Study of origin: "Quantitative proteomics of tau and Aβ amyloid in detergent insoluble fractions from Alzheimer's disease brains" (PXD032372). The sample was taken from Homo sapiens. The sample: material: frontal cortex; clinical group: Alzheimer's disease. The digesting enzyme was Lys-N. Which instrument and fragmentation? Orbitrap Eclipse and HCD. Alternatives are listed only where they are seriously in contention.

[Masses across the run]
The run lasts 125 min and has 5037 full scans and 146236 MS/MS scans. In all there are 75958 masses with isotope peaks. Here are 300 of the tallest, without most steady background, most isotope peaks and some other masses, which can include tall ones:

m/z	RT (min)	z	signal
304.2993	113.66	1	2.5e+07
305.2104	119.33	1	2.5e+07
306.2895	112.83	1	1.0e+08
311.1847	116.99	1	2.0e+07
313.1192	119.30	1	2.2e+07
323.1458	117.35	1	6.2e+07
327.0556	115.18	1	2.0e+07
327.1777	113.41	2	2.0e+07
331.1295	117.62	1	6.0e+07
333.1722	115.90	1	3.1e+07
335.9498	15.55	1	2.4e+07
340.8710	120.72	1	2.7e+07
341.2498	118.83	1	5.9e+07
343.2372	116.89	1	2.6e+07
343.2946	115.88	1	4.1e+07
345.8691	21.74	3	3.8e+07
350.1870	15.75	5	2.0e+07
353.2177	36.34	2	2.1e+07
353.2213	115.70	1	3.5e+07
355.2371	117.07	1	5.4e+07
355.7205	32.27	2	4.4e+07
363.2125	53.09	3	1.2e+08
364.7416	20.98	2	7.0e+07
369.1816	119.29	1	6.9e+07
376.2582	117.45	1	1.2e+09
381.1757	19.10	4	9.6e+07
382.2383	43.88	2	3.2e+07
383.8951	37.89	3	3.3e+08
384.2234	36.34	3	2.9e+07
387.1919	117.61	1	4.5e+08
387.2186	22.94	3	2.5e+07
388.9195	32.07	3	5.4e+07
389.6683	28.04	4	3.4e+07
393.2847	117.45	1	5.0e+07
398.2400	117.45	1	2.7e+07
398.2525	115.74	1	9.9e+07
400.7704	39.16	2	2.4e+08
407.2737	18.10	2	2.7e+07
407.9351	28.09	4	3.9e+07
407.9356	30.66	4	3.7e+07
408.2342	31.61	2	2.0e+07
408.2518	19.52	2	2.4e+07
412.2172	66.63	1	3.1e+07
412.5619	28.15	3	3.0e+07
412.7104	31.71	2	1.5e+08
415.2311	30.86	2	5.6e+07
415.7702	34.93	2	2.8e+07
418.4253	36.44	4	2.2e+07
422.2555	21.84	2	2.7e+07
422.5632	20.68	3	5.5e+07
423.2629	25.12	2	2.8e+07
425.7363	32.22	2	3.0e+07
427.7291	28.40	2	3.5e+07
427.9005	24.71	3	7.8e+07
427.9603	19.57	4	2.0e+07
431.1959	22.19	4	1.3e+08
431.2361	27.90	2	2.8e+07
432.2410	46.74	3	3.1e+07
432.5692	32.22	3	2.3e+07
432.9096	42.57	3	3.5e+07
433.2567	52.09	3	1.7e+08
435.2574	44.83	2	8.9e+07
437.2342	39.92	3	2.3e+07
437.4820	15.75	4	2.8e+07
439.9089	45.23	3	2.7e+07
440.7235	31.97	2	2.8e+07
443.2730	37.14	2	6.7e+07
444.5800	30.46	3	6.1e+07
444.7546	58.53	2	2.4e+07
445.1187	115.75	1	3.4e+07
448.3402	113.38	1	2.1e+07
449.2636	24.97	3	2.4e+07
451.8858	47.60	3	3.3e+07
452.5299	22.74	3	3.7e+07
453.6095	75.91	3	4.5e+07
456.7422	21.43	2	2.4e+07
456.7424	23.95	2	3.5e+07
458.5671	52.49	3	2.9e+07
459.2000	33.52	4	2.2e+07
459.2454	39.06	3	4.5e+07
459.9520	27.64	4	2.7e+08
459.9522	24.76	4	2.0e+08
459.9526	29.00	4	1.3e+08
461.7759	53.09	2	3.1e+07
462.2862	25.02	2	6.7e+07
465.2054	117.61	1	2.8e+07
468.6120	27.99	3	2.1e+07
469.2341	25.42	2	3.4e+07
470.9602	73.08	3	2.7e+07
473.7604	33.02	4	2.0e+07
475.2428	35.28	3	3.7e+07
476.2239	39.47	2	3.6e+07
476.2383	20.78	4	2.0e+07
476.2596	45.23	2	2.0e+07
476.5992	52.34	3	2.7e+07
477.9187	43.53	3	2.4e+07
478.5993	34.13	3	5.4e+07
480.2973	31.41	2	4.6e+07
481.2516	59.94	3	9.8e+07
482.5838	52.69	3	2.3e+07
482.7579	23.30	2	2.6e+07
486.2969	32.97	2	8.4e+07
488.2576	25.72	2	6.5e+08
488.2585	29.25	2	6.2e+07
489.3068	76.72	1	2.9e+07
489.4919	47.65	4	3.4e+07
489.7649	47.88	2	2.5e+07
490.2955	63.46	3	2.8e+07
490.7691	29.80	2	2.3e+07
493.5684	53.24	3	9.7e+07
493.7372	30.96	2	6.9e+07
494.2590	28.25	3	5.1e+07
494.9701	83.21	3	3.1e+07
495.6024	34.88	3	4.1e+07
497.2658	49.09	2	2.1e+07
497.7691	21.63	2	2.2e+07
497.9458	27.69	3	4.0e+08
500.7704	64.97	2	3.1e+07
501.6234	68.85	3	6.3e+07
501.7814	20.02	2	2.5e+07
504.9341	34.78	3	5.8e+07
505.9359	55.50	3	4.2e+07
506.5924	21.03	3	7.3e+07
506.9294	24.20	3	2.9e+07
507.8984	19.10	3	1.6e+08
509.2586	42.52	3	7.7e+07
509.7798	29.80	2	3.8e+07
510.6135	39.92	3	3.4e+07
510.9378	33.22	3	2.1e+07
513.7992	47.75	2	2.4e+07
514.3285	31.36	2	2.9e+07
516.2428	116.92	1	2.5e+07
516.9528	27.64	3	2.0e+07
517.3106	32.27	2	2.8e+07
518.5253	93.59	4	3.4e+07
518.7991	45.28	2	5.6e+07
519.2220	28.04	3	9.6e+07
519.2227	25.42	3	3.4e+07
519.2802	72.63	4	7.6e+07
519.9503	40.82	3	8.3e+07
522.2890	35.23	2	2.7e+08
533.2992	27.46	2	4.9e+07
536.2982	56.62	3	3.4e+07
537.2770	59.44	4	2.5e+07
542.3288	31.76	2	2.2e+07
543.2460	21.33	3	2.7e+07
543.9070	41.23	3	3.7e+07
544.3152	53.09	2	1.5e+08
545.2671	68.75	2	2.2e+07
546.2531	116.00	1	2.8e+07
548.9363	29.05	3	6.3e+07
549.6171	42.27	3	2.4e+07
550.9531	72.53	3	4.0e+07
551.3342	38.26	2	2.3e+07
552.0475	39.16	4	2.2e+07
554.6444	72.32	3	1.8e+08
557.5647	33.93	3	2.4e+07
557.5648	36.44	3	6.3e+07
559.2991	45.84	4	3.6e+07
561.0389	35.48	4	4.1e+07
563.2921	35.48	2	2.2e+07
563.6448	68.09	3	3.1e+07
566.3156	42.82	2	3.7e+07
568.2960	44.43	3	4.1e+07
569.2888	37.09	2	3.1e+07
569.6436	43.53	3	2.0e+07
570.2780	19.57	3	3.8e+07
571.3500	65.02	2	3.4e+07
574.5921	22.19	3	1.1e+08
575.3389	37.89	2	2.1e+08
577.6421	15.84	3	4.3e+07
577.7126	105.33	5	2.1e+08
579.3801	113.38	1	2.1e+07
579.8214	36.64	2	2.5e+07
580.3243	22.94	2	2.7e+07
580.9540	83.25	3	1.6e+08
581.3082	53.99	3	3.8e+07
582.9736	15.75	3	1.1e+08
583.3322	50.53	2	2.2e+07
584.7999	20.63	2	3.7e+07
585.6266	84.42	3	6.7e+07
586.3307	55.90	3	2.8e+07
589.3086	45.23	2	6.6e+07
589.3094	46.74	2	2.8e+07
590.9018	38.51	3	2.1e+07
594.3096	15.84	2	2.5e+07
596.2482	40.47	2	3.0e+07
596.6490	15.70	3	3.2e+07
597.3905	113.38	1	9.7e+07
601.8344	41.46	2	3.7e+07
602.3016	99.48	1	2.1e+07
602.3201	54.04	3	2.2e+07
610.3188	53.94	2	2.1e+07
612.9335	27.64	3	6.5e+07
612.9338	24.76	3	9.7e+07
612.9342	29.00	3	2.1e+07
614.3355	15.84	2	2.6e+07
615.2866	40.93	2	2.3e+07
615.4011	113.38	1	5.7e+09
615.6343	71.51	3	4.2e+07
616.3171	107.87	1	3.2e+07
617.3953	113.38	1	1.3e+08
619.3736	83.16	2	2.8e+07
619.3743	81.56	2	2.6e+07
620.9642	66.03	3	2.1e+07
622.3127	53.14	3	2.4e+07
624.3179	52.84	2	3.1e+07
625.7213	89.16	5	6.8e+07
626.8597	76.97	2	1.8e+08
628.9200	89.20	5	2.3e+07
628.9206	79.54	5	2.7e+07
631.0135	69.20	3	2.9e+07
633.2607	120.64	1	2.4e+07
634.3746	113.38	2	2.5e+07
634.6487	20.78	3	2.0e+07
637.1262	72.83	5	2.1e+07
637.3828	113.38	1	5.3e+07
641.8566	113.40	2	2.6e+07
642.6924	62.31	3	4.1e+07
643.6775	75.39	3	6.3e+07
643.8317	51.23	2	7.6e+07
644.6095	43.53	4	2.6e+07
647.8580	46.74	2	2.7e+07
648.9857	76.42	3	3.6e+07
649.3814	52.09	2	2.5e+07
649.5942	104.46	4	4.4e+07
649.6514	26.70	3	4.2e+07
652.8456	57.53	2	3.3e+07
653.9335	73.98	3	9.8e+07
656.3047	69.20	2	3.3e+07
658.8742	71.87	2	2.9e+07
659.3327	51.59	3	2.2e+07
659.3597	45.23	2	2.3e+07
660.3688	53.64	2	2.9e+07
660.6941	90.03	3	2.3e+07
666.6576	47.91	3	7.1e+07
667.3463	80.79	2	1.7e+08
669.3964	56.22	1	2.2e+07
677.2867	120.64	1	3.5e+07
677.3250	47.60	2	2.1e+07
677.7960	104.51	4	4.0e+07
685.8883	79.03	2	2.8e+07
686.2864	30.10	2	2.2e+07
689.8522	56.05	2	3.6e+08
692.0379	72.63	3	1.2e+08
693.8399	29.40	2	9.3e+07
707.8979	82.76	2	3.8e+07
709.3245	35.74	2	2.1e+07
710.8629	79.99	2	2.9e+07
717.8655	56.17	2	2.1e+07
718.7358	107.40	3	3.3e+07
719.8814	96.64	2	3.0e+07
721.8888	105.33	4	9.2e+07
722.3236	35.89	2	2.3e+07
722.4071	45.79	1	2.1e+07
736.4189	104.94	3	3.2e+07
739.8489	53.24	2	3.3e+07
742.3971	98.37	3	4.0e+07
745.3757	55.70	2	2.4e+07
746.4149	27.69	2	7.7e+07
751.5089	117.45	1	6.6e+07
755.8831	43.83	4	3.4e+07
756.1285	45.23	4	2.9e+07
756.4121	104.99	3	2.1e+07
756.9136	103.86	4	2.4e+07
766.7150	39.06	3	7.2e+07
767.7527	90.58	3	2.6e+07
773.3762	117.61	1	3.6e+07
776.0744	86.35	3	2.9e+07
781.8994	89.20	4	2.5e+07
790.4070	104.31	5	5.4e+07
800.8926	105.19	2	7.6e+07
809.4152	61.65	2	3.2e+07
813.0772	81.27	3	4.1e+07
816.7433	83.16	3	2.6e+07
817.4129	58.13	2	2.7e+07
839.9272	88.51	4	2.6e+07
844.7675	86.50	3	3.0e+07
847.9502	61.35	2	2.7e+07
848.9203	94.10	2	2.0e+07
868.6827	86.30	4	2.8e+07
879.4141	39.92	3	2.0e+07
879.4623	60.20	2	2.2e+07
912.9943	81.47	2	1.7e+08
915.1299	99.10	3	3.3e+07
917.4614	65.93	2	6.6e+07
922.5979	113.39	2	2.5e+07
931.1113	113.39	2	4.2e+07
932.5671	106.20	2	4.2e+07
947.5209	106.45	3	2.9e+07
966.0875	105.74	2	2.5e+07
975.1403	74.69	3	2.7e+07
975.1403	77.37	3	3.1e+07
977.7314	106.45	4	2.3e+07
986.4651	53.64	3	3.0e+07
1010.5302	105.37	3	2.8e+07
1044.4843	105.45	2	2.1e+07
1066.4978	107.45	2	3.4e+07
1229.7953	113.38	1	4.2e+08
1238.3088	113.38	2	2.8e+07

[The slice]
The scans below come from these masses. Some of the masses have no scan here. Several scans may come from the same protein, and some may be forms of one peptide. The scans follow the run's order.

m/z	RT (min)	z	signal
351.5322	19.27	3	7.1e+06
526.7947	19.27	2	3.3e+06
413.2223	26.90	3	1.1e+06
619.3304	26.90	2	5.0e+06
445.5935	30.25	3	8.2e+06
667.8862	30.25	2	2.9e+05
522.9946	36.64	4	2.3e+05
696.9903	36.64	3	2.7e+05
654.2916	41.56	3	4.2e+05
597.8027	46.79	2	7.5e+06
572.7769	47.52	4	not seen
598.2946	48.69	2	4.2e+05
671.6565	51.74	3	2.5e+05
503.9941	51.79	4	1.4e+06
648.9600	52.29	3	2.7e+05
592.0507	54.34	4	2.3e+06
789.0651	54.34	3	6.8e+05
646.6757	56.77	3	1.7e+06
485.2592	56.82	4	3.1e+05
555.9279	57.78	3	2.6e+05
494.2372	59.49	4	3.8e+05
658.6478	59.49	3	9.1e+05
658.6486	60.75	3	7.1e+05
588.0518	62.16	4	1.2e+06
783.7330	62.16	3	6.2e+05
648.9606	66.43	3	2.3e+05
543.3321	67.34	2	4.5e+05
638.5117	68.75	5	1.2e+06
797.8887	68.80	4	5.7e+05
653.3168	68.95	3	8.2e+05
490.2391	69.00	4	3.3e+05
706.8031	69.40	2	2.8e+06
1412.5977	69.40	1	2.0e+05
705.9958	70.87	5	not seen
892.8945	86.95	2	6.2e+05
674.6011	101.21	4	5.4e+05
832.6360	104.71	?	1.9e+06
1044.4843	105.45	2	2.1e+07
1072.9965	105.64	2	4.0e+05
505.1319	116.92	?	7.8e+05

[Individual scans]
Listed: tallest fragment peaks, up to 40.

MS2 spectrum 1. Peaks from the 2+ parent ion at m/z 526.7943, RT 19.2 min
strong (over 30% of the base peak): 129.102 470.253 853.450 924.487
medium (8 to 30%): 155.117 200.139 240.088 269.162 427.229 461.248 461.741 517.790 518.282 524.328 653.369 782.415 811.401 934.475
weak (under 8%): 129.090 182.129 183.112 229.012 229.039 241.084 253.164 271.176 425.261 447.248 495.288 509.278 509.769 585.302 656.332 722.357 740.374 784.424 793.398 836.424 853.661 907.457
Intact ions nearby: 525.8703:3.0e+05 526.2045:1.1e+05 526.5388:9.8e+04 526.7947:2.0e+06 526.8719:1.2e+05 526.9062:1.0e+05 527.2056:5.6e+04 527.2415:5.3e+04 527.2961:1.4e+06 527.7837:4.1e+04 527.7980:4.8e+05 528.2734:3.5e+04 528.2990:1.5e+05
Peak assignments: 269.162 (y2); 425.261 (y3); 524.328 (y4); 653.369 (y5); 782.415 (y6); 853.450 (y7); 427.229 (y7++); 924.487 (y8); 200.139 (b2); 271.176 (b3); 784.424 (b7); 461.248 (b8++); 836.424 (y7-NH3); 907.457 (y8-NH3); 182.129 (b2-H2O); 183.112 (b2-NH3); 253.164 (b3-H2O); 517.790 (parent-H2O++); 518.282 (parent-NH3++)
Interpretation: KAAEEVRHL
P(correct): 99%
Source protein: Acyl-CoA-binding protein (DBI, P07108)

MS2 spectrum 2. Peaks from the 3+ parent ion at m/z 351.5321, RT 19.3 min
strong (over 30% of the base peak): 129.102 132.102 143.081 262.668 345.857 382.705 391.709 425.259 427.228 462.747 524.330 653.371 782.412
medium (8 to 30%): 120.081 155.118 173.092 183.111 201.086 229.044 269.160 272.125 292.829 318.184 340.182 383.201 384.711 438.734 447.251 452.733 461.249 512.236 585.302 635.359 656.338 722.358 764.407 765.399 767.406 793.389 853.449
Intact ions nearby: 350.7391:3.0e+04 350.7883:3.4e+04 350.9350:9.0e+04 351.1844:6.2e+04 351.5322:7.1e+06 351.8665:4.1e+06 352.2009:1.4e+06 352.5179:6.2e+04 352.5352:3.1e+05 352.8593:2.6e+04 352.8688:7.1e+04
The same neutral mass as scan 1, in a different charge state and at about the same time. Shared peaks include scan 1's b8++, y2, y3, y4, y5, y6, y7 and y7++.
Peak assignments: 132.102 (y1); 269.160 (y2); 425.259 (y3); 524.330 (y4); 262.668 (y4++); 653.371 (y5); 782.412 (y6); 391.709 (y6++); 853.449 (y7); 427.228 (y7++); 462.747 (y8++); 461.249 (b8++); 635.359 (y5-H2O); 318.184 (y5-H2O++); 764.407 (y6-H2O); 382.705 (y6-H2O++); 383.201 (y6-NH3++); 183.111 (b2-NH3); 512.236 (b5-NH3); 767.406 (b7-NH3); 452.733 (b8-NH3++); 345.857 (parent-NH3+++); 143.081 (internal AA); 173.092 (internal AE-CO); 201.086 (internal AE); 272.125 (internal AAE)
Interpretation: KAAEEVRHL
P(correct): 99%
Source protein: Acyl-CoA-binding protein (DBI, P07108)

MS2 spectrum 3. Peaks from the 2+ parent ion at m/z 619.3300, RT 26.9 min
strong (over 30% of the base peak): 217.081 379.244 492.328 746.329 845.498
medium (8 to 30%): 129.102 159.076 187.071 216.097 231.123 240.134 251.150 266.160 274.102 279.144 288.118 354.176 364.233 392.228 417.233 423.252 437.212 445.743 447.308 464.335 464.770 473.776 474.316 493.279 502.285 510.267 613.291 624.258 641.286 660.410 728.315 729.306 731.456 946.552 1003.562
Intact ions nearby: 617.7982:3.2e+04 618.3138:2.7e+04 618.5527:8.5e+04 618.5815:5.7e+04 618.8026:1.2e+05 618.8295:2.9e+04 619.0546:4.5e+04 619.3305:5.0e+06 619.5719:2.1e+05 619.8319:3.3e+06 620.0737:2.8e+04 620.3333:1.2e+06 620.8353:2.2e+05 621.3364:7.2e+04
Peak assignments: 746.329 (y8); 266.160 (b2); 379.244 (b3); 492.328 (b4); 731.456 (b7); 845.498 (b8); 423.252 (b8++); 946.552 (b9); 473.776 (b9++); 1003.562 (b10); 502.285 (b10++); 217.081 (y2-H2O); 274.102 (y3-H2O); 728.315 (y8-H2O); 729.306 (y8-NH3); 474.316 (b4-H2O); 464.770 (b9-H2O++); 493.279 (b10-H2O++); 464.335 (a4); 159.076 (internal TG); 187.071 (internal GE); 216.097 (internal NT); 240.134 (internal PAA); 251.150 (internal HL); 288.118 (internal TGE); 354.176 (internal PAAN); 364.233 (internal HLI)
Interpretation: KHLIPAANTGES
P(correct): 99%
Source protein: 14-3-3 protein epsilon (YWHAE, P62258)

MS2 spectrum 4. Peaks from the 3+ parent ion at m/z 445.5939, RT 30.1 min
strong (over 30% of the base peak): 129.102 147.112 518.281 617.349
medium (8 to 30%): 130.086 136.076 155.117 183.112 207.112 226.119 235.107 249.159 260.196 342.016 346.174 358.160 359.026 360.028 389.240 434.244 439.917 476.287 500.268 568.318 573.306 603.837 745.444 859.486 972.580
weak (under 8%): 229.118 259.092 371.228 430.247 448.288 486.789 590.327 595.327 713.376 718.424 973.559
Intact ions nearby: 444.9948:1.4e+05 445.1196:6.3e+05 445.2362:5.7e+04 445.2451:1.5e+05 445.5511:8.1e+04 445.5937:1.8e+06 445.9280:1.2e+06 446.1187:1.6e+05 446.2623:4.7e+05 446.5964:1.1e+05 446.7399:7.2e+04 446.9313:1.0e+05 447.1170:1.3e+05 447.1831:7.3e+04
Peak assignments: 147.112 (y1); 260.196 (y2); 389.240 (y3); 518.281 (y4); 617.349 (y5); 745.444 (y6); 859.486 (y7); 430.247 (y7++); 486.789 (y8++); 568.318 (y9++); 603.837 (y10++); 476.287 (b4); 590.327 (b5); 718.424 (b6); 129.102 (y1-H2O); 130.086 (y1-NH3); 371.228 (y3-H2O); 500.268 (y4-H2O); 595.327 (y10-NH3++); 183.112 (b2-NH3); 346.174 (b3-NH3); 573.306 (b5-NH3); 448.288 (a4); 439.917 (parent-NH3+++); 207.112 (internal AY-CO); 229.118 (internal VE); 235.107 (internal AY); 259.092 (internal EE); 358.160 (internal VEE); 136.076 (Y immonium)
Interpretation: KAYINKVEELK
P(correct): 99%
Source protein: Acyl-CoA-binding protein (DBI, P07108)

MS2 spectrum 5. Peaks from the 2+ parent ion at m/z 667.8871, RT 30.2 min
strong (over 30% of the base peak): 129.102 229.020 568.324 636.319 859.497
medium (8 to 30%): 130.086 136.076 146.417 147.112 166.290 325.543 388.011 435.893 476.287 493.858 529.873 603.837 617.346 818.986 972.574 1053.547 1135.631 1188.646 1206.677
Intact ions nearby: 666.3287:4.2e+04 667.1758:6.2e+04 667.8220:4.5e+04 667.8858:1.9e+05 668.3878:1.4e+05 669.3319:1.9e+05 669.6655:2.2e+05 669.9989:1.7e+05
Same neutral mass as scan 4, in a different charge state and at about the same time. Shared peaks include scan 4's b4, y1, y5, y7, y9++ and y10++.
Peak assignments: 147.112 (y1); 617.346 (y5); 859.497 (y7); 972.574 (y8); 1135.631 (y9); 568.324 (y9++); 1206.677 (y10); 603.837 (y10++); 476.287 (b4); 1188.646 (b10); 129.102 (y1-H2O); 130.086 (y1-NH3); 136.076 (Y immonium)
Interpretation: KAYINKVEELK
P(correct): 99%
Source protein: Acyl-CoA-binding protein (DBI, P07108)

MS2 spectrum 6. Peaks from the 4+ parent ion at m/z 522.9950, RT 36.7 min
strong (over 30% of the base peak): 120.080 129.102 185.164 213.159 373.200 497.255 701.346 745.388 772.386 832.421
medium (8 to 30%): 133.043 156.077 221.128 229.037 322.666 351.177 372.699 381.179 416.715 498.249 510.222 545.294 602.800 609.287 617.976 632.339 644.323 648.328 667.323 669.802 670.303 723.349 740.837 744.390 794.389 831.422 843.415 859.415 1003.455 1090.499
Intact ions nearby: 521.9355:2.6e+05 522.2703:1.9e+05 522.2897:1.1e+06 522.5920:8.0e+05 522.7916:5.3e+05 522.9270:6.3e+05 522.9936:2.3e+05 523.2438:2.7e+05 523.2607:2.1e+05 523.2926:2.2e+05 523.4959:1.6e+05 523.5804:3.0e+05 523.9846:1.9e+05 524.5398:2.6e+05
Peak assignments: 381.179 (y3); 510.222 (y4); 609.287 (y5); 545.294 (b9++); 602.800 (b10++); 667.323 (b11++); 740.837 (b12++); 129.102 (y1-H2O)
Interpretation: KLAEQAERYDEM[Oxidation]VESM[Oxidation]K
P(correct): 90%
Source protein: 14-3-3 protein epsilon (YWHAE, P62258)

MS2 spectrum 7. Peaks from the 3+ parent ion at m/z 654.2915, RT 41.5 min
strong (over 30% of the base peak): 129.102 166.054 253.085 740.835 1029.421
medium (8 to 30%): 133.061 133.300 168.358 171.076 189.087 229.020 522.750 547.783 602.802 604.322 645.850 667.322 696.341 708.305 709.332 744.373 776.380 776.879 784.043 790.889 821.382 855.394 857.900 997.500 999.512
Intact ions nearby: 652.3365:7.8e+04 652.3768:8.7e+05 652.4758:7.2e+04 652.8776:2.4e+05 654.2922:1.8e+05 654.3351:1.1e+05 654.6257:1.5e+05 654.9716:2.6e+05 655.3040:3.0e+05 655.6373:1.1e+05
Relative to scan 6, this peptide measures about 128.10 Da lighter. The peaks in common include that scan's b10++, b11++ and b12++. Moved by the same mass: that scan's y3 to 253.085 (y2 here).
Peak assignments: 166.054 (y1); 253.085 (y2); 602.802 (b10++); 667.322 (b11++); 740.835 (b12++); 189.087 (y2-CH4SO)
Interpretation: KLAEQAERYDEM[Oxidation]VESM[Oxidation]
P(correct): 90%
Source protein: 14-3-3 protein epsilon (YWHAE, P62258)

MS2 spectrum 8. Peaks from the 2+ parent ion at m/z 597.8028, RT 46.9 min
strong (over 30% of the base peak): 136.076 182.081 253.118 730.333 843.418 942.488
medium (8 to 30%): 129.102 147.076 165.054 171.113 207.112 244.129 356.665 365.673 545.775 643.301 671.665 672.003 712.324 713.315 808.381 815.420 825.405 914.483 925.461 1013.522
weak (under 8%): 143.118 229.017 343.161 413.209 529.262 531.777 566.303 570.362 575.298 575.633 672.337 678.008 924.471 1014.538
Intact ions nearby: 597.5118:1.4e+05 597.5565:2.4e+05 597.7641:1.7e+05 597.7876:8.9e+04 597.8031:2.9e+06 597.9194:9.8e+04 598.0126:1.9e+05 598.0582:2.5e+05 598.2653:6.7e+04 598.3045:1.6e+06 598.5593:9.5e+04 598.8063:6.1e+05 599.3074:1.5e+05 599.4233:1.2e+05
Peak assignments: 182.081 (y1); 253.118 (y2); 529.262 (b5); 643.301 (b6); 730.333 (b7); 365.673 (b7++); 843.418 (b8); 942.488 (b9); 1013.522 (b10); 712.324 (b7-H2O); 713.315 (b7-NH3); 356.665 (b7-H2O++); 825.405 (b8-H2O); 413.209 (b8-H2O++); 924.471 (b9-H2O); 925.461 (b9-NH3); 815.420 (a8); 143.118 (internal VA-CO); 171.113 (internal VA); 136.076 (Y immonium)
Interpretation: KEAAENSLVAY
P(correct): 99%
Source protein: 14-3-3 protein epsilon (YWHAE, P62258)

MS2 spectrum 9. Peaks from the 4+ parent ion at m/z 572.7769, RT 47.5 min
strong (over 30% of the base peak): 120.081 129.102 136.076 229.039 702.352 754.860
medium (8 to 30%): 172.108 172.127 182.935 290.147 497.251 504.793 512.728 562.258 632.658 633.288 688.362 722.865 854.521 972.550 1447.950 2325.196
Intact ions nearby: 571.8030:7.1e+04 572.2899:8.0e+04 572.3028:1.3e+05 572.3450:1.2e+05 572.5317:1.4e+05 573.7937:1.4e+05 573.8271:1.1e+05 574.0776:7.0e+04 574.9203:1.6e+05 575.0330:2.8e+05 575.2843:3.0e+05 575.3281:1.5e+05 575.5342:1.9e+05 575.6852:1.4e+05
Peak assignments: 290.147 (y2); 562.258 (y5); 633.288 (y6); 754.860 (b12++); 120.081 (F immonium); 136.076 (Y immonium)
Interpretation: KM[Oxidation]KGDYHRYLAEFATGNDR
P(correct): 60%
Source protein: 14-3-3 protein epsilon (YWHAE, P62258), if the peptide is right

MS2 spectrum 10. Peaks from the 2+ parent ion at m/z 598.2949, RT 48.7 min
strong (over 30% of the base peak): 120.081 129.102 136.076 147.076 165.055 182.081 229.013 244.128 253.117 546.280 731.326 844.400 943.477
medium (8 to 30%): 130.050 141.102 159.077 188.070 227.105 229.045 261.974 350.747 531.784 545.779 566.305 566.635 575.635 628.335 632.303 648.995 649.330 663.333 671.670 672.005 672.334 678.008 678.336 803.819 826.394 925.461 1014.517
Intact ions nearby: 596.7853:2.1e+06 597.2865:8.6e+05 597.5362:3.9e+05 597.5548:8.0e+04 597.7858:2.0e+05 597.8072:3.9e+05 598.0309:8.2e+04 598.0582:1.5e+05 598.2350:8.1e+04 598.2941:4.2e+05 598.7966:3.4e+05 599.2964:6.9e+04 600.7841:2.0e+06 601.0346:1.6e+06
Against scan 8, this peptide measures about 0.98 Da heavier. Shared peaks include scan 8's y1 and y2. Moved by the same mass: that scan's b7 to 731.326, b8 to 844.400, b9 to 943.477, b10 to 1014.517.
Peak assignments: 182.081 (y1); 253.117 (y2); 731.326 (b7); 844.400 (b8); 943.477 (b9); 1014.517 (b10); 649.330 (y6-H2O); 826.394 (b8-H2O); 925.461 (b9-H2O); 136.076 (Y immonium)
Interpretation: KEAAEN[Deamidated]SLVAY
P(correct): 80%
Source protein: 14-3-3 protein epsilon (YWHAE, P62258), if the peptide is right

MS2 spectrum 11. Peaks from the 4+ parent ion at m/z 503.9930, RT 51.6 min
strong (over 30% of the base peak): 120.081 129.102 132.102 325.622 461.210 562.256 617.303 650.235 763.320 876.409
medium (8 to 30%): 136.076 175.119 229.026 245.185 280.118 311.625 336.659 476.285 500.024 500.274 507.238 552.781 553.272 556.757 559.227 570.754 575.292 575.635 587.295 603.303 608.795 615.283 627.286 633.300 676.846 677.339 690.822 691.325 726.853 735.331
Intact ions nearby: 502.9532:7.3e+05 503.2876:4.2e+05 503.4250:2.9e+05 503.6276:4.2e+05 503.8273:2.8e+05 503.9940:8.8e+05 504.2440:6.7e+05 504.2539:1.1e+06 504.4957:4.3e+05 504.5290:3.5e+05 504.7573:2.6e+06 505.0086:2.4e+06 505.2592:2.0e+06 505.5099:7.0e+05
Peak assignments: 175.119 (y1); 461.210 (y4); 562.256 (y5); 633.300 (y6); 552.781 (b9++); 617.303 (b10++); 615.283 (y6-H2O); 608.795 (b10-NH3++); 120.081 (F immonium); 136.076 (Y immonium)
Interpretation: KGDYHRYLAEFATGNDR
P(correct): 90%
Source protein: 14-3-3 protein epsilon (YWHAE, P62258)

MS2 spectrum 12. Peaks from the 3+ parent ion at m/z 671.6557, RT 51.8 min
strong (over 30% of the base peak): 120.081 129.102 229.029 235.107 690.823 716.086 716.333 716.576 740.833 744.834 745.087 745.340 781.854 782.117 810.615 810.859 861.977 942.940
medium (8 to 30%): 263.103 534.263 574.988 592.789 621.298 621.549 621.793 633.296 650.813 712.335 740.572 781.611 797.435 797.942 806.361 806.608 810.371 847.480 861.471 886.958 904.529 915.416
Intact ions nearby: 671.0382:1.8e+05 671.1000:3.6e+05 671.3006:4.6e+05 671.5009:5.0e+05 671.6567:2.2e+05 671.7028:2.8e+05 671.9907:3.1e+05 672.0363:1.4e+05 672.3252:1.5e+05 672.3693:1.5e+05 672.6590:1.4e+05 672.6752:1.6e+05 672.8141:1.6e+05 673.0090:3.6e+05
Peak assignments: 633.296 (y6); 942.940 (y16++); 120.081 (F immonium)
Interpretation: KGDYHRYLAEFATGNDR
P(correct): 60%
Source protein: 14-3-3 protein epsilon (YWHAE, P62258), if the peptide is right

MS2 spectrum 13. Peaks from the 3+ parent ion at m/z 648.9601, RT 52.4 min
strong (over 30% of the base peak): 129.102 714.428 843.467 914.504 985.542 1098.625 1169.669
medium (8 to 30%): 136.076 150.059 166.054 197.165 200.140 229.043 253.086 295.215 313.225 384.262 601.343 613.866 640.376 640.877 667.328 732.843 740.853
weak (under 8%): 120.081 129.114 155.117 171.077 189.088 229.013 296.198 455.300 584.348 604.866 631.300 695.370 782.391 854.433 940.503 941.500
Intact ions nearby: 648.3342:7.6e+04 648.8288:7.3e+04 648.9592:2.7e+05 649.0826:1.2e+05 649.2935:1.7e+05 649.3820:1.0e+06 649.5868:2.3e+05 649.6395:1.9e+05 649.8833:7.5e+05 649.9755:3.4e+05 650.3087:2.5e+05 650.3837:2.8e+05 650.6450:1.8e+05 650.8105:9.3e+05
Compared with scan 7, the neutral mass is about 15.99 Da lighter. The peaks in common include scan 7's b11++, y1 and y2. Shifted by that mass, divided by the ion's charge: scan 7's b12++ to 732.843.
Peak assignments: 166.054 (y1); 253.086 (y2); 313.225 (b3); 667.328 (b11++); 732.843 (b12++); 782.391 (b13++); 189.088 (y2-CH4SO); 295.215 (b3-H2O); 296.198 (b3-NH3); 129.114 (R immonium); 136.076 (Y immonium)
Interpretation: KLAEQAERYDEMVESM[Oxidation]
P(correct): 90%
Source protein: 14-3-3 protein epsilon (YWHAE, P62258)
Another precursor seems to contribute: KALAAELNQLRA, charge 2, m/z 649.38; its peaks: 200.140 (b2); 384.262 (b4); 455.300 (b5); 601.343 (y5); 714.428 (y6); 843.467 (y7); 914.504 (y8); 985.542 (y9); 1098.625 (y10); 1169.669 (y11)

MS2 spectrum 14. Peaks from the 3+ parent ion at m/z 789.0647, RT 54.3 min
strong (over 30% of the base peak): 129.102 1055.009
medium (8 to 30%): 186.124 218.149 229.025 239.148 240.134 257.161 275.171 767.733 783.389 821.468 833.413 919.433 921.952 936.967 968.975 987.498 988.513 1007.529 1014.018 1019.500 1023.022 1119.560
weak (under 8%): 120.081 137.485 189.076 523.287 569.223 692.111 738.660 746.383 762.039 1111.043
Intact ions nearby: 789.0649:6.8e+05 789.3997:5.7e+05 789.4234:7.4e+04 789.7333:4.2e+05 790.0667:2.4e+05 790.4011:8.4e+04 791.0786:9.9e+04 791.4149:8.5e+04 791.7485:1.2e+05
Peak assignments: 218.149 (y2); 275.171 (y3); 523.287 (y5); 833.413 (y15++); 919.433 (y17++); 968.975 (y18++); 1019.500 (y19++); 1055.009 (y20++); 257.161 (b2); 921.952 (b17++); 988.513 (y10-CH4SO); 987.498 (y19-CH4SO++); 1023.022 (y20-CH4SO++); 239.148 (b2-H2O); 240.134 (b2-NH3); 120.081 (b2-H2O++); 767.733 (parent-CH4SO+++); 783.389 (parent-NH3+++)
Interpretation: KQATVGDINTERPGM[Oxidation]LDFTGKA
P(correct): 90%
Source protein: Acyl-CoA-binding protein (DBI, P07108)

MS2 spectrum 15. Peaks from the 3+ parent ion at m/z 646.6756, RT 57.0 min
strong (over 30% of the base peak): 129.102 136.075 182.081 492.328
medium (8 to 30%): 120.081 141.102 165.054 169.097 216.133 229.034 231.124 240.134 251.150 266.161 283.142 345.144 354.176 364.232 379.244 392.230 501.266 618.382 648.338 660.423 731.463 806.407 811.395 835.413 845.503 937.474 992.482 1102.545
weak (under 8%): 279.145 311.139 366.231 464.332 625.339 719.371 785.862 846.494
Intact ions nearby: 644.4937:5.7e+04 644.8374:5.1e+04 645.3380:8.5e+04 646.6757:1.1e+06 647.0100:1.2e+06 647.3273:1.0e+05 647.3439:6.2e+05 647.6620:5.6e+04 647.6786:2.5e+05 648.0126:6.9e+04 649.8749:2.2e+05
Against scan 3, this peptide measures about 700.36 Da heavier. Recurring here: scan 3's b2, b3, b4, b7 and b8.
Peak assignments: 182.081 (y1); 345.144 (y2); 719.371 (y5); 806.407 (y6); 992.482 (y8); 266.161 (b2); 379.244 (b3); 492.328 (b4); 660.423 (b6); 731.463 (b7); 366.231 (b7++); 845.503 (b8); 464.332 (a4); 141.102 (internal PA-CO); 169.097 (internal PA); 216.133 (internal SK); 240.134 (internal PAA); 251.150 (internal HL); 283.142 (internal FY-CO); 311.139 (internal FY); 354.176 (internal PAAN); 364.232 (internal HLI); 120.081 (F immonium); 136.075 (Y immonium)
Interpretation: KHLIPAANTGESKVFYY
P(correct): 99%
Source protein: 14-3-3 protein epsilon (YWHAE, P62258)

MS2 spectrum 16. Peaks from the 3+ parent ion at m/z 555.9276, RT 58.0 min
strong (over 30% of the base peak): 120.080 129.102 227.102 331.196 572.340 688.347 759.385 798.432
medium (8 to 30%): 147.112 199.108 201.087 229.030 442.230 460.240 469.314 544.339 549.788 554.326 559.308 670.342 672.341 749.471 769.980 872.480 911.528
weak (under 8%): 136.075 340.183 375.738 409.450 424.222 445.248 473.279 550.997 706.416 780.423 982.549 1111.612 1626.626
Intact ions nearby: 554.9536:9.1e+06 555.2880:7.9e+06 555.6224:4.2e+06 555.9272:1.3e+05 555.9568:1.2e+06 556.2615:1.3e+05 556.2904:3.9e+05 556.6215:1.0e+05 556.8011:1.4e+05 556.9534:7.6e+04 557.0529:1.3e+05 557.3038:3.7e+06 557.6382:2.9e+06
Peak assignments: none made
Interpretation: no confident match

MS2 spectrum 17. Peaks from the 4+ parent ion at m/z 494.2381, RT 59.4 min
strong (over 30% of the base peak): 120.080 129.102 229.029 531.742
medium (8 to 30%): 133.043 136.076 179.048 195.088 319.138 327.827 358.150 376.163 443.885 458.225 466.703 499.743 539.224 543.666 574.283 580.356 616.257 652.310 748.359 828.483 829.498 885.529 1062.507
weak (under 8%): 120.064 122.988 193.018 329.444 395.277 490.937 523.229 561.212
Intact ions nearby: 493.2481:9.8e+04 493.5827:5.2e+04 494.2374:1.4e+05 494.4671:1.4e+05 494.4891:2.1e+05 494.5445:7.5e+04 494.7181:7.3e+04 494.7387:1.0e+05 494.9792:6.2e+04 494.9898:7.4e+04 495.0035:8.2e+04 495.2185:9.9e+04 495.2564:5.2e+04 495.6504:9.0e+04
Peak assignments: 319.138 (y2); 376.163 (y3); 539.224 (y4); 652.310 (y5); 458.225 (b8++); 531.742 (b9++); 358.150 (y3-H2O); 523.229 (b9-NH3++); 195.088 (internal GH); 120.080 (F immonium); 136.076 (Y immonium)
Interpretation: KTKPSDEEM[Oxidation]LFIYGHY
P(correct): 90%
Source protein: Acyl-CoA-binding protein (DBI, P07108)

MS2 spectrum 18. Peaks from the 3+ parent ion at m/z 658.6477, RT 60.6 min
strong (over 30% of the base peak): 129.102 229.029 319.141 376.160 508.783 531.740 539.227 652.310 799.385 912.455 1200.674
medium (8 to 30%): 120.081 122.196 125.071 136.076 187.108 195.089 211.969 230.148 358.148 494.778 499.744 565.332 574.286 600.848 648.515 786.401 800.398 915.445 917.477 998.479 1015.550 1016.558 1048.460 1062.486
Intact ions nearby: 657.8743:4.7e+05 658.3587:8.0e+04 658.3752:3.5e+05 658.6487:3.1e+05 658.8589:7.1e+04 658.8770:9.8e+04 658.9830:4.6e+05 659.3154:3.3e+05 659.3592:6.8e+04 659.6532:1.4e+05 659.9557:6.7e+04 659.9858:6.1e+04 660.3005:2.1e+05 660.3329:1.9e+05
The same neutral mass as scan 17, at another charge. Shared peaks include scan 17's b9++, y2, y3, y4 and y5.
Peak assignments: 319.141 (y2); 376.160 (y3); 539.227 (y4); 652.310 (y5); 799.385 (y6); 912.455 (y7); 230.148 (b2); 786.401 (b7); 915.445 (b8); 1062.486 (b9); 531.740 (b9++); 998.479 (b9-CH4SO); 195.089 (internal GH); 120.081 (F immonium); 136.076 (Y immonium)
Interpretation: KTKPSDEEM[Oxidation]LFIYGHY
P(correct): 99%
Source protein: Acyl-CoA-binding protein (DBI, P07108)

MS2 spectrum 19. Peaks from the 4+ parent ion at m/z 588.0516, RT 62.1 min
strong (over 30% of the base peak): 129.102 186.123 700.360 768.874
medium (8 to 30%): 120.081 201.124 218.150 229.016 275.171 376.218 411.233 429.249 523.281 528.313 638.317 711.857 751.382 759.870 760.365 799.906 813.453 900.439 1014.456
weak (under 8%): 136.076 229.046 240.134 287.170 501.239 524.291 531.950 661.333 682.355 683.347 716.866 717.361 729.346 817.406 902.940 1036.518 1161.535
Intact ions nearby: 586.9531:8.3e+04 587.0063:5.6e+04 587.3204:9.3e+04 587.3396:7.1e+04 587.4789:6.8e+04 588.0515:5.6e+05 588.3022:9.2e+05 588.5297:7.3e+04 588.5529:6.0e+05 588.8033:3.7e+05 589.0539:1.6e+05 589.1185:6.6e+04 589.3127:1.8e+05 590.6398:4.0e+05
Relative to scan 14, this peptide measures about 15.99 Da lighter. The peaks in common include that scan's y2, y3 and y5.
Peak assignments: 218.150 (y2); 275.171 (y3); 376.218 (y4); 523.281 (y5); 638.317 (y6); 1036.518 (y10); 661.333 (y12++); 711.857 (y13++); 768.874 (y14++); 429.249 (b4); 528.313 (b5); 700.360 (b7); 813.453 (b8); 799.906 (b15++); 201.124 (y2-NH3); 759.870 (y14-H2O++); 760.365 (y14-NH3++); 902.940 (y17-NH3++); 240.134 (b2-NH3); 120.081 (b2-H2O++); 411.233 (b4-H2O); 682.355 (b7-H2O); 683.347 (b7-NH3); 186.123 (internal GK); 287.170 (internal TGK); 501.239 (internal NTER)
Interpretation: KQATVGDINTERPGMLDFTGKA
P(correct): 99%
Source protein: Acyl-CoA-binding protein (DBI, P07108)

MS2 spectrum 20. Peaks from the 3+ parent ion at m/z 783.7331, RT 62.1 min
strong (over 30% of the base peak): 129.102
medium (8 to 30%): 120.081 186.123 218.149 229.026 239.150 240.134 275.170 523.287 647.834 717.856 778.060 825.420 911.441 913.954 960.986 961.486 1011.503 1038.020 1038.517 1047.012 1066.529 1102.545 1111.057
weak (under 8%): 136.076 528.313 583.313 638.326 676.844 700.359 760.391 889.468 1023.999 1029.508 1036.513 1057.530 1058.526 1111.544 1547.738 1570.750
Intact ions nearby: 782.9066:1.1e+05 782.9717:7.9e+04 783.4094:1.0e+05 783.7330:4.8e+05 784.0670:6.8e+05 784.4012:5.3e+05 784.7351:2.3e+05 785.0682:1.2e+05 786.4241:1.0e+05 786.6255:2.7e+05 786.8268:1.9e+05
The same neutral mass as scan 19, in a different charge state and at about the same time. Recurring here: that scan's b5, b7, y2, y3, y5 and y10.
Peak assignments: 218.149 (y2); 275.170 (y3); 523.287 (y5); 1036.513 (y10); 825.420 (y15++); 911.441 (y17++); 960.986 (y18++); 1011.503 (y19++); 1047.012 (y20++); 1111.057 (y21++); 528.313 (b5); 700.359 (b7); 913.954 (b17++); 1038.020 (b19++); 1066.529 (b20++); 1038.517 (y20-NH3++); 1102.545 (y21-NH3++); 239.150 (b2-H2O); 240.134 (b2-NH3); 120.081 (b2-H2O++); 1029.508 (b19-NH3++); 1057.530 (b20-H2O++); 778.060 (parent-NH3+++); 186.123 (internal GK); 961.486 (y18++ isotope)
Interpretation: KQATVGDINTERPGMLDFTGKA
P(correct): 99%
Source protein: Acyl-CoA-binding protein (DBI, P07108)

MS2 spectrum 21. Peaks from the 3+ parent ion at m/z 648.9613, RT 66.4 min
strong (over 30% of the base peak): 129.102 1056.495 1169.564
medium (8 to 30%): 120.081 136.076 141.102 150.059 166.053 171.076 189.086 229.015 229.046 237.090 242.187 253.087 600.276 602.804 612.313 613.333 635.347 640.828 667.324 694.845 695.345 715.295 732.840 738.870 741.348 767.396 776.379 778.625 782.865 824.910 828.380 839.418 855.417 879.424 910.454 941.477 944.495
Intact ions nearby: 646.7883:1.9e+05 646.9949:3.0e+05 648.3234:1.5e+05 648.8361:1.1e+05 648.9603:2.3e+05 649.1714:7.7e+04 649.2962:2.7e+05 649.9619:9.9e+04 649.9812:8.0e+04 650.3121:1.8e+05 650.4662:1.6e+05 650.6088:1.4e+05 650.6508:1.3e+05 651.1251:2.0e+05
Same precursor as scan 13, but 14 min later. Recurring here: scan 13's b11++, b12++, y1 and y2.
Peak assignments: 166.053 (y1); 253.087 (y2); 242.187 (b2); 602.804 (b10++); 667.324 (b11++); 732.840 (b12++); 189.086 (y2-CH4SO); 136.076 (Y immonium)
Interpretation: KLAEQAERYDEMVESM[Oxidation]
P(correct): 75%
Close rivals: KLAEQAERYDEM[Oxidation]VESM (10%)
Positional isomers that this scan does not fully resolve.
Source protein: 14-3-3 protein epsilon (YWHAE, P62258)

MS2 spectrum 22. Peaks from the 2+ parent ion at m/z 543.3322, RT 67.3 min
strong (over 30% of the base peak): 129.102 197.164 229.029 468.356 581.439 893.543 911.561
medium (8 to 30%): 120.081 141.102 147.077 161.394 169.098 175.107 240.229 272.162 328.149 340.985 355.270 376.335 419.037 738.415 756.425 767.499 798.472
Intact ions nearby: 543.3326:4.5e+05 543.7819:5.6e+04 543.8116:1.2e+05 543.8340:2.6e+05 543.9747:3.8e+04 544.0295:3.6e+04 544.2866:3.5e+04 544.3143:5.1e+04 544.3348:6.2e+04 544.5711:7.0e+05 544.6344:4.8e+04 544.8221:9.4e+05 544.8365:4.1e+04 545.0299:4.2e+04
Peak assignments: 175.107 (y2); 355.270 (b3); 468.356 (b4); 581.439 (b5); 767.499 (b7); 911.561 (b9); 893.543 (b9-H2O)
Interpretation: KILIIGESGVG
P(correct): 99%
Source protein: Ras-related protein Rab-18 (RAB18, Q9NP72)

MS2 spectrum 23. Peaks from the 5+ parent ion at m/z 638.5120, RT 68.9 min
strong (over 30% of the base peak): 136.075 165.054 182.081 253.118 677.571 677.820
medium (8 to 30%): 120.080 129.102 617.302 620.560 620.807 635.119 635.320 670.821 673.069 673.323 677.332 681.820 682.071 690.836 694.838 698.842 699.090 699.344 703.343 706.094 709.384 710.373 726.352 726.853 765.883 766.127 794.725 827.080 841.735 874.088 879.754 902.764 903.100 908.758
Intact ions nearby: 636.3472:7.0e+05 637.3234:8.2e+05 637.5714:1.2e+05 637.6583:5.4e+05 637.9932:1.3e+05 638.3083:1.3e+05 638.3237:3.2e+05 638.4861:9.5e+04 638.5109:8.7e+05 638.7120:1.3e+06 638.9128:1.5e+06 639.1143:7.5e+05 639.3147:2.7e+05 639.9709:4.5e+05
Peak assignments: 182.081 (y1); 253.118 (y2); 617.302 (b10++); 690.836 (b11++); 726.352 (b12++); 841.735 (b22+++); 879.754 (b23+++); 908.758 (b24+++); 120.080 (F immonium); 136.075 (Y immonium); 726.853 (b12++ isotope)
Interpretation: KGDYHRYLAEFATGNDRKEAAENSLVAY
P(correct): 90%
Source protein: 14-3-3 protein epsilon (YWHAE, P62258)

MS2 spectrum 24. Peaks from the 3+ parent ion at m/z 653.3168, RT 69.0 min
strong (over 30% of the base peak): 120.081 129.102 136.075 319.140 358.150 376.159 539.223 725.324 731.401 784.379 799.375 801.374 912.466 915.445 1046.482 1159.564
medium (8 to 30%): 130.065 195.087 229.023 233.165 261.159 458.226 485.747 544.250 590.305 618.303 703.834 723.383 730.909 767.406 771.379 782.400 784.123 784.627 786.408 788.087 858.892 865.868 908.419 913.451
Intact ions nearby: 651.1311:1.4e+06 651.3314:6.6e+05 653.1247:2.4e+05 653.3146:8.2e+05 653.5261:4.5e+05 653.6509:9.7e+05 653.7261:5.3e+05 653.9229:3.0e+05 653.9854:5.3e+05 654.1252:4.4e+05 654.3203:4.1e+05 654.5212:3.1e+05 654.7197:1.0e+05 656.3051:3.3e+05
Relative to scan 18, this peptide measures about 15.99 Da lighter. The peaks in common include that scan's b7, b8, y2, y3, y4, y6 and y7. Moved by the same mass: scan 18's b9 to 1046.482.
Peak assignments: 319.140 (y2); 376.159 (y3); 539.223 (y4); 799.375 (y6); 912.466 (y7); 786.408 (b7); 915.445 (b8); 458.226 (b8++); 1046.482 (b9); 1159.564 (b10); 358.150 (y3-H2O); 195.087 (internal GH); 233.165 (internal LF-CO); 261.159 (internal LF); 120.081 (F immonium); 136.075 (Y immonium)
Interpretation: KTKPSDEEMLFIYGHY
P(correct): 90%
Source protein: Acyl-CoA-binding protein (DBI, P07108)

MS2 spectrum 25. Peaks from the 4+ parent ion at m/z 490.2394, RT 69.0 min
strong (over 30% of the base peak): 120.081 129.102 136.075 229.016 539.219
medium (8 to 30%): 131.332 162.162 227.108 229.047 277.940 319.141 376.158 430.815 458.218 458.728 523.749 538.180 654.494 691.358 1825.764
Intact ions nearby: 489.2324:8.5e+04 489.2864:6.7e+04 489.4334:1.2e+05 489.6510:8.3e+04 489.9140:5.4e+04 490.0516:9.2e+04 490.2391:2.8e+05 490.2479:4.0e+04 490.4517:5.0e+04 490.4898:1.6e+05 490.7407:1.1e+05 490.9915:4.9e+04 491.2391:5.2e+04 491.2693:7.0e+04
Same neutral mass as scan 24, in a different charge state and at about the same time. Shared peaks include that scan's b8++, y2, y3 and y4.
Peak assignments: 319.141 (y2); 376.158 (y3); 539.219 (y4); 458.218 (b8++); 523.749 (b9++); 120.081 (F immonium); 136.075 (Y immonium)
Interpretation: KTKPSDEEMLFIYGHY
P(correct): 90%
Source protein: Acyl-CoA-binding protein (DBI, P07108)

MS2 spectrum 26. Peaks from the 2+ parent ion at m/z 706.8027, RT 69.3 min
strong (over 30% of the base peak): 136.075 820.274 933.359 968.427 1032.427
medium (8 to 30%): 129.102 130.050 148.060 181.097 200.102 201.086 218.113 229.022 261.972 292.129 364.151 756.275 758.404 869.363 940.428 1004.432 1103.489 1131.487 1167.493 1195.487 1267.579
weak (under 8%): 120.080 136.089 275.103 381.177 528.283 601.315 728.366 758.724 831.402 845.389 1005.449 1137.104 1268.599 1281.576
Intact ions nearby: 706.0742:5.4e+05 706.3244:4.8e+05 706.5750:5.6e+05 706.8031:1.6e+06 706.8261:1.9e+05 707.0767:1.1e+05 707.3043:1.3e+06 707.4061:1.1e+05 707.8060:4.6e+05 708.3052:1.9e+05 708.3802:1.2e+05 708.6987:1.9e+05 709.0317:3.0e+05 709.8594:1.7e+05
Peak assignments: 218.113 (y2); 381.177 (y3); 820.274 (b6); 933.359 (b7); 1032.427 (b8); 1195.487 (b9); 200.102 (y2-H2O); 201.086 (y2-NH3); 364.151 (y3-NH3); 756.275 (b6-CH4SO); 869.363 (b7-CH4SO); 968.427 (b8-CH4SO); 1131.487 (b9-CH4SO); 1004.432 (a8); 1167.493 (a9); 292.129 (internal YQ); 136.075 (Y immonium)
Interpretation: [Acetyl]-M[Oxidation]DDREDLVYQA
P(correct): 90%
Source protein: 14-3-3 protein epsilon (YWHAE, P62258)

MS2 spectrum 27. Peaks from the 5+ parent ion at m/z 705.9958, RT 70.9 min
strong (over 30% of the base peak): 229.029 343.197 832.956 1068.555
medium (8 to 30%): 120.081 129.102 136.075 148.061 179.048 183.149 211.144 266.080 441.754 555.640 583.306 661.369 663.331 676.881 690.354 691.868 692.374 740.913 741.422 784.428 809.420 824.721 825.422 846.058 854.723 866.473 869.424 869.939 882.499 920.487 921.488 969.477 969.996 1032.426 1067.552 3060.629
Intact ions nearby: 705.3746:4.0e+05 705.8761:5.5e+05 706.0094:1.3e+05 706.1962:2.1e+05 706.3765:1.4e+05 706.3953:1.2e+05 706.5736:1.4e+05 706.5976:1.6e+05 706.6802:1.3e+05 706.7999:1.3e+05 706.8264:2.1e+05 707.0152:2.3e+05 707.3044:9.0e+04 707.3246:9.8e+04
Peak assignments: 676.881 (y13++); 740.913 (y15++); 784.428 (y16++); 832.956 (y17++); 555.640 (y17+++); 882.499 (b9); 441.754 (b9++); 866.473 (b19-NH3++); 343.197 (internal TAGL)
Interpretation: KRPASTAGLPTAGLPTATGLPSGAPPGVATIRRTPST
P(correct): 60%
Source protein: Protein MTSS 2 (MTSS2, Q765P7), if the peptide is right

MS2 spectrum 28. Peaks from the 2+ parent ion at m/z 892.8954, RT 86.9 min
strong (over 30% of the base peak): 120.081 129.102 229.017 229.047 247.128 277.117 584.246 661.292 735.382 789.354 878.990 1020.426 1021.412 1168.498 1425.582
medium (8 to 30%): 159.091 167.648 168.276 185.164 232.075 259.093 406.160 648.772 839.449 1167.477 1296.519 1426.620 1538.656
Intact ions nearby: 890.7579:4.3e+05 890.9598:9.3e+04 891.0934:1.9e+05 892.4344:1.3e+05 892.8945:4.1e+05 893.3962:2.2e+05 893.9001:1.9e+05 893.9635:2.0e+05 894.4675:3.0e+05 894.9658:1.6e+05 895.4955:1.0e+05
Peak assignments: 247.128 (y2); 661.292 (b6); 789.354 (b7); 1020.426 (b9); 1167.477 (b10); 584.246 (b10++); 1296.519 (b11); 648.772 (b11++); 1425.582 (b12); 1538.656 (b13); 232.075 (internal C[Carbamidomethyl]A); 259.093 (internal EE); 277.117 (internal FE); 406.160 (internal FEE); 120.081 (F immonium)
Interpretation: KTC[Carbamidomethyl]DGVQC[Carbamidomethyl]AFEELVE
P(correct): 99%
Source protein: Ras-related protein Rab-18 (RAB18, Q9NP72)

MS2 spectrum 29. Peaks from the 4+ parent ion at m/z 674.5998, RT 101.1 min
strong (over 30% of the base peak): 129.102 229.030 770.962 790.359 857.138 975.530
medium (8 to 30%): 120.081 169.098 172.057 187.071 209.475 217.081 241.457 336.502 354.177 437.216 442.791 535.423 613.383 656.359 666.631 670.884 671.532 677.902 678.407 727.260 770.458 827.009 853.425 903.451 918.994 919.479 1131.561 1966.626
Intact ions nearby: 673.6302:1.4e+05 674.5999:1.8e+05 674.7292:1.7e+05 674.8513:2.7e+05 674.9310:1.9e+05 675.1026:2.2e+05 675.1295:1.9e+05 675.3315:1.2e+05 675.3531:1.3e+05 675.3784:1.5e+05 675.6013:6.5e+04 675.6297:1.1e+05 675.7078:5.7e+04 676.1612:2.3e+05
Peak assignments: 790.359 (b6); 903.451 (b7); 1131.561 (b9); 918.994 (b15++); 975.530 (b16++); 217.081 (y2-H2O); 853.425 (b14-H2O++); 354.177 (internal PAAN)
Interpretation: KLIC[Carbamidomethyl]C[Carbamidomethyl]DILDVLDKHLIPAANTGES
P(correct): 60%
Source protein: 14-3-3 protein epsilon (YWHAE, P62258), if the peptide is right

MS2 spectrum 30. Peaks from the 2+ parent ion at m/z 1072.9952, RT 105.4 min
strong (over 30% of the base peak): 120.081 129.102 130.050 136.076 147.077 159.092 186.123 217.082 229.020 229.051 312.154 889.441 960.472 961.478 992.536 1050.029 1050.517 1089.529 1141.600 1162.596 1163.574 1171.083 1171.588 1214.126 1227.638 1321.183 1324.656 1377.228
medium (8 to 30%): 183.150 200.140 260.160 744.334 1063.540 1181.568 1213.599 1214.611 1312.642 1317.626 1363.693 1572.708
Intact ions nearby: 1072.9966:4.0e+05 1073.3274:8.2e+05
Peak assignments: 200.140 (b2); 889.441 (b8); 960.472 (b9); 1089.529 (b10); 1317.626 (b12); 120.081 (F immonium); 136.076 (Y immonium); 961.478 (b9 isotope)
Interpretation: KAAFD[Carbamidomethyl]DAIAELDTLSEESY
P(correct): 15%
Close rivals: KAAFDD[Carbamidomethyl]AIAELDTLSEESY (15%); [Carbamidomethyl]-KAAFDDAIAELDTLSEESY (5%)
Positional isomers that this scan does not fully resolve.
Source protein: 14-3-3 protein epsilon (YWHAE, P62258), if the peptide is right

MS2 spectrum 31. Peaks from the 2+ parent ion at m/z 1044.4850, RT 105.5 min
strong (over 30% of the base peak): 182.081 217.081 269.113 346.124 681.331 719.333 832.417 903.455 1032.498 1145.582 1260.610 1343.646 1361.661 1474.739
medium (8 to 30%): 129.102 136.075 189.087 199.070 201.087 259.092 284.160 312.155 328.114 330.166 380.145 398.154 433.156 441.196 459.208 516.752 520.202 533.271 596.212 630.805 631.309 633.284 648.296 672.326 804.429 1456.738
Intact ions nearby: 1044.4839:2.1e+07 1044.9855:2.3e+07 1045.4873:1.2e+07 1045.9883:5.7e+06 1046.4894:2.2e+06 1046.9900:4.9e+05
Peak assignments: 182.081 (y1); 269.113 (y2); 398.154 (y3); 533.271 (b5); 648.296 (b6); 719.333 (b7); 832.417 (b8); 903.455 (b9); 1032.498 (b10); 516.752 (b10++); 1145.582 (b11); 1260.610 (b12); 630.805 (b12++); 1361.661 (b13); 681.331 (b13++); 1474.739 (b14); 380.145 (y3-H2O); 596.212 (y5-H2O); 1343.646 (b13-H2O); 672.326 (b13-H2O++); 1456.738 (b14-H2O); 189.087 (internal DT-CO); 199.070 (internal DT-H2O); 201.087 (internal AE); 217.081 (internal DT); 259.092 (internal EE); 312.155 (internal LDT-H2O); 328.114 (internal SEE-H2O); 330.166 (internal LDT); 346.124 (internal SEE); 433.156 (internal SEES); 459.208 (internal ELDT); 136.075 (Y immonium); 631.309 (b12++ isotope)
Interpretation: KAAFDDAIAELDTLSEESY
P(correct): 99%
Source protein: 14-3-3 protein epsilon (YWHAE, P62258)

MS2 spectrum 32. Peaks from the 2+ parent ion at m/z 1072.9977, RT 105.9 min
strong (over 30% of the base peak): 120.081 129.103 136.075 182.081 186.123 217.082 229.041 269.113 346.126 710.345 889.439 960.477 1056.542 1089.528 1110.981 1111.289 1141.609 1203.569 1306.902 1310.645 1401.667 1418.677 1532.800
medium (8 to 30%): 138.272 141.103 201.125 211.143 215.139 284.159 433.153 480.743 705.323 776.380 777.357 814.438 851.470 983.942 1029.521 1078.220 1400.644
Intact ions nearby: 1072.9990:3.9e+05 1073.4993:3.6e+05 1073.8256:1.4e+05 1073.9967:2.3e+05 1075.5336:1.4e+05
Peak assignments: 182.081 (y1); 269.113 (y2); 705.323 (b6); 889.439 (b8); 960.477 (b9); 480.743 (b9++); 1089.528 (b10); 1418.677 (b13); 1401.667 (b13-NH3); 346.126 (internal SEE); 433.153 (internal SEES); 120.081 (F immonium); 136.075 (Y immonium)
Interpretation: KAAFD[Carbamidomethyl]DAIAELDTLSEESY
P(correct): 10%
Close rivals: KAAFDD[Carbamidomethyl]AIAELDTLSEESY (10%); [Carbamidomethyl]-KAAFDDAIAELDTLSEESY (10%); K[Carbamidomethyl]AAFDDAIAELDTLSEESY (10%)
Positional isomers that this scan does not fully resolve.
Source protein: 14-3-3 protein epsilon (YWHAE, P62258), if the peptide is right

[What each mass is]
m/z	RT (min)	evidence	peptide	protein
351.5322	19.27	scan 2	KAAEEVRHL	DBI
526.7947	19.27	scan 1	KAAEEVRHL	DBI
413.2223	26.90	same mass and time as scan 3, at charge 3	KHLIPAANTGES	YWHAE
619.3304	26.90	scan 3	KHLIPAANTGES	YWHAE
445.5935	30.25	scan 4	KAYINKVEELK	DBI
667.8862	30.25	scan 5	KAYINKVEELK	DBI
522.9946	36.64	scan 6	KLAEQAERYDEM[Oxidation]VESM[Oxidation]K	YWHAE
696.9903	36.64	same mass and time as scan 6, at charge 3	KLAEQAERYDEM[Oxidation]VESM[Oxidation]K	YWHAE
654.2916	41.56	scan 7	KLAEQAERYDEM[Oxidation]VESM[Oxidation]	YWHAE
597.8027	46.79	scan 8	KEAAENSLVAY	YWHAE
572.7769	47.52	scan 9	KM[Oxidation]KGDYHRYLAEFATGNDR (uncertain)	YWHAE, if the peptide is right
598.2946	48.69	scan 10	KEAAEN[Deamidated]SLVAY (uncertain)	YWHAE, if the peptide is right
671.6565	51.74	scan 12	KGDYHRYLAEFATGNDR (uncertain)	YWHAE, if the peptide is right
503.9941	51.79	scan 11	KGDYHRYLAEFATGNDR	YWHAE
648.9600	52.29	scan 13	KLAEQAERYDEMVESM[Oxidation]	YWHAE
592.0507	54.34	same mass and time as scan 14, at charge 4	KQATVGDINTERPGM[Oxidation]LDFTGKA	DBI
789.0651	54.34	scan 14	KQATVGDINTERPGM[Oxidation]LDFTGKA	DBI
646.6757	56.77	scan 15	KHLIPAANTGESKVFYY	YWHAE
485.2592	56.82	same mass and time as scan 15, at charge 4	KHLIPAANTGESKVFYY	YWHAE
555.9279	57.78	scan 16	not assigned	-
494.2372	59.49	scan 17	KTKPSDEEM[Oxidation]LFIYGHY	DBI
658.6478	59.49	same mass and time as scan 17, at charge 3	KTKPSDEEM[Oxidation]LFIYGHY	DBI
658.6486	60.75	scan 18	KTKPSDEEM[Oxidation]LFIYGHY	DBI
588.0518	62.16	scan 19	KQATVGDINTERPGMLDFTGKA	DBI
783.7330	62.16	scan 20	KQATVGDINTERPGMLDFTGKA	DBI
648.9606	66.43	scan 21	KLAEQAERYDEMVESM[Oxidation] (site uncertain)	YWHAE
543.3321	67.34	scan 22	KILIIGESGVG	RAB18
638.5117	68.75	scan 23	KGDYHRYLAEFATGNDRKEAAENSLVAY	YWHAE
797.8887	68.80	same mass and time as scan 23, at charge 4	KGDYHRYLAEFATGNDRKEAAENSLVAY	YWHAE
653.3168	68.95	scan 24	KTKPSDEEMLFIYGHY	DBI
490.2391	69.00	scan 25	KTKPSDEEMLFIYGHY	DBI
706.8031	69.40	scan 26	[Acetyl]-M[Oxidation]DDREDLVYQA	YWHAE
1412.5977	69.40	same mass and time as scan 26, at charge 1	[Acetyl]-M[Oxidation]DDREDLVYQA	YWHAE
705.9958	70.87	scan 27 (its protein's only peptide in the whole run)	KRPASTAGLPTAGLPTATGLPSGAPPGVATIRRTPST (uncertain)	MTSS2, if the peptide is right (rests on one peptide)
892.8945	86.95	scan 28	KTC[Carbamidomethyl]DGVQC[Carbamidomethyl]AFEELVE	RAB18
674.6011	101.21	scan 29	KLIC[Carbamidomethyl]C[Carbamidomethyl]DILDVLDKHLIPAANTGES (uncertain)	YWHAE, if the peptide is right
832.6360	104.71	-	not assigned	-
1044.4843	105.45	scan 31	KAAFDDAIAELDTLSEESY	YWHAE
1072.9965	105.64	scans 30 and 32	KAAFD[Carbamidomethyl]DAIAELDTLSEESY (only a guess)	YWHAE, if the peptide is right
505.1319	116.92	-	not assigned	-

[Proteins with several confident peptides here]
- Scans 1, 2, 4, 5, 14, 17, 18, 19, 20, 24 and 25: 4 peptides of Acyl-CoA-binding protein (DBI, P07108). These scans cover residues 8-54 and 72-82 of its 87 residues.
- Scans 3, 6, 7, 8, 11, 13, 15, 21, 23, 26 and 31: 9 peptides of 14-3-3 protein epsilon (YWHAE, P62258). These scans cover residues 1-28, 106-122, 125-152 and 196-214 of its 255 residues. Scans 9, 10, 12, 29, 30 and 32 may belong here too.
- Scans 22 and 28: 2 peptides of Ras-related protein Rab-18 (RAB18, Q9NP72). These scans cover residues 10-20 and 153-167 of its 206 residues.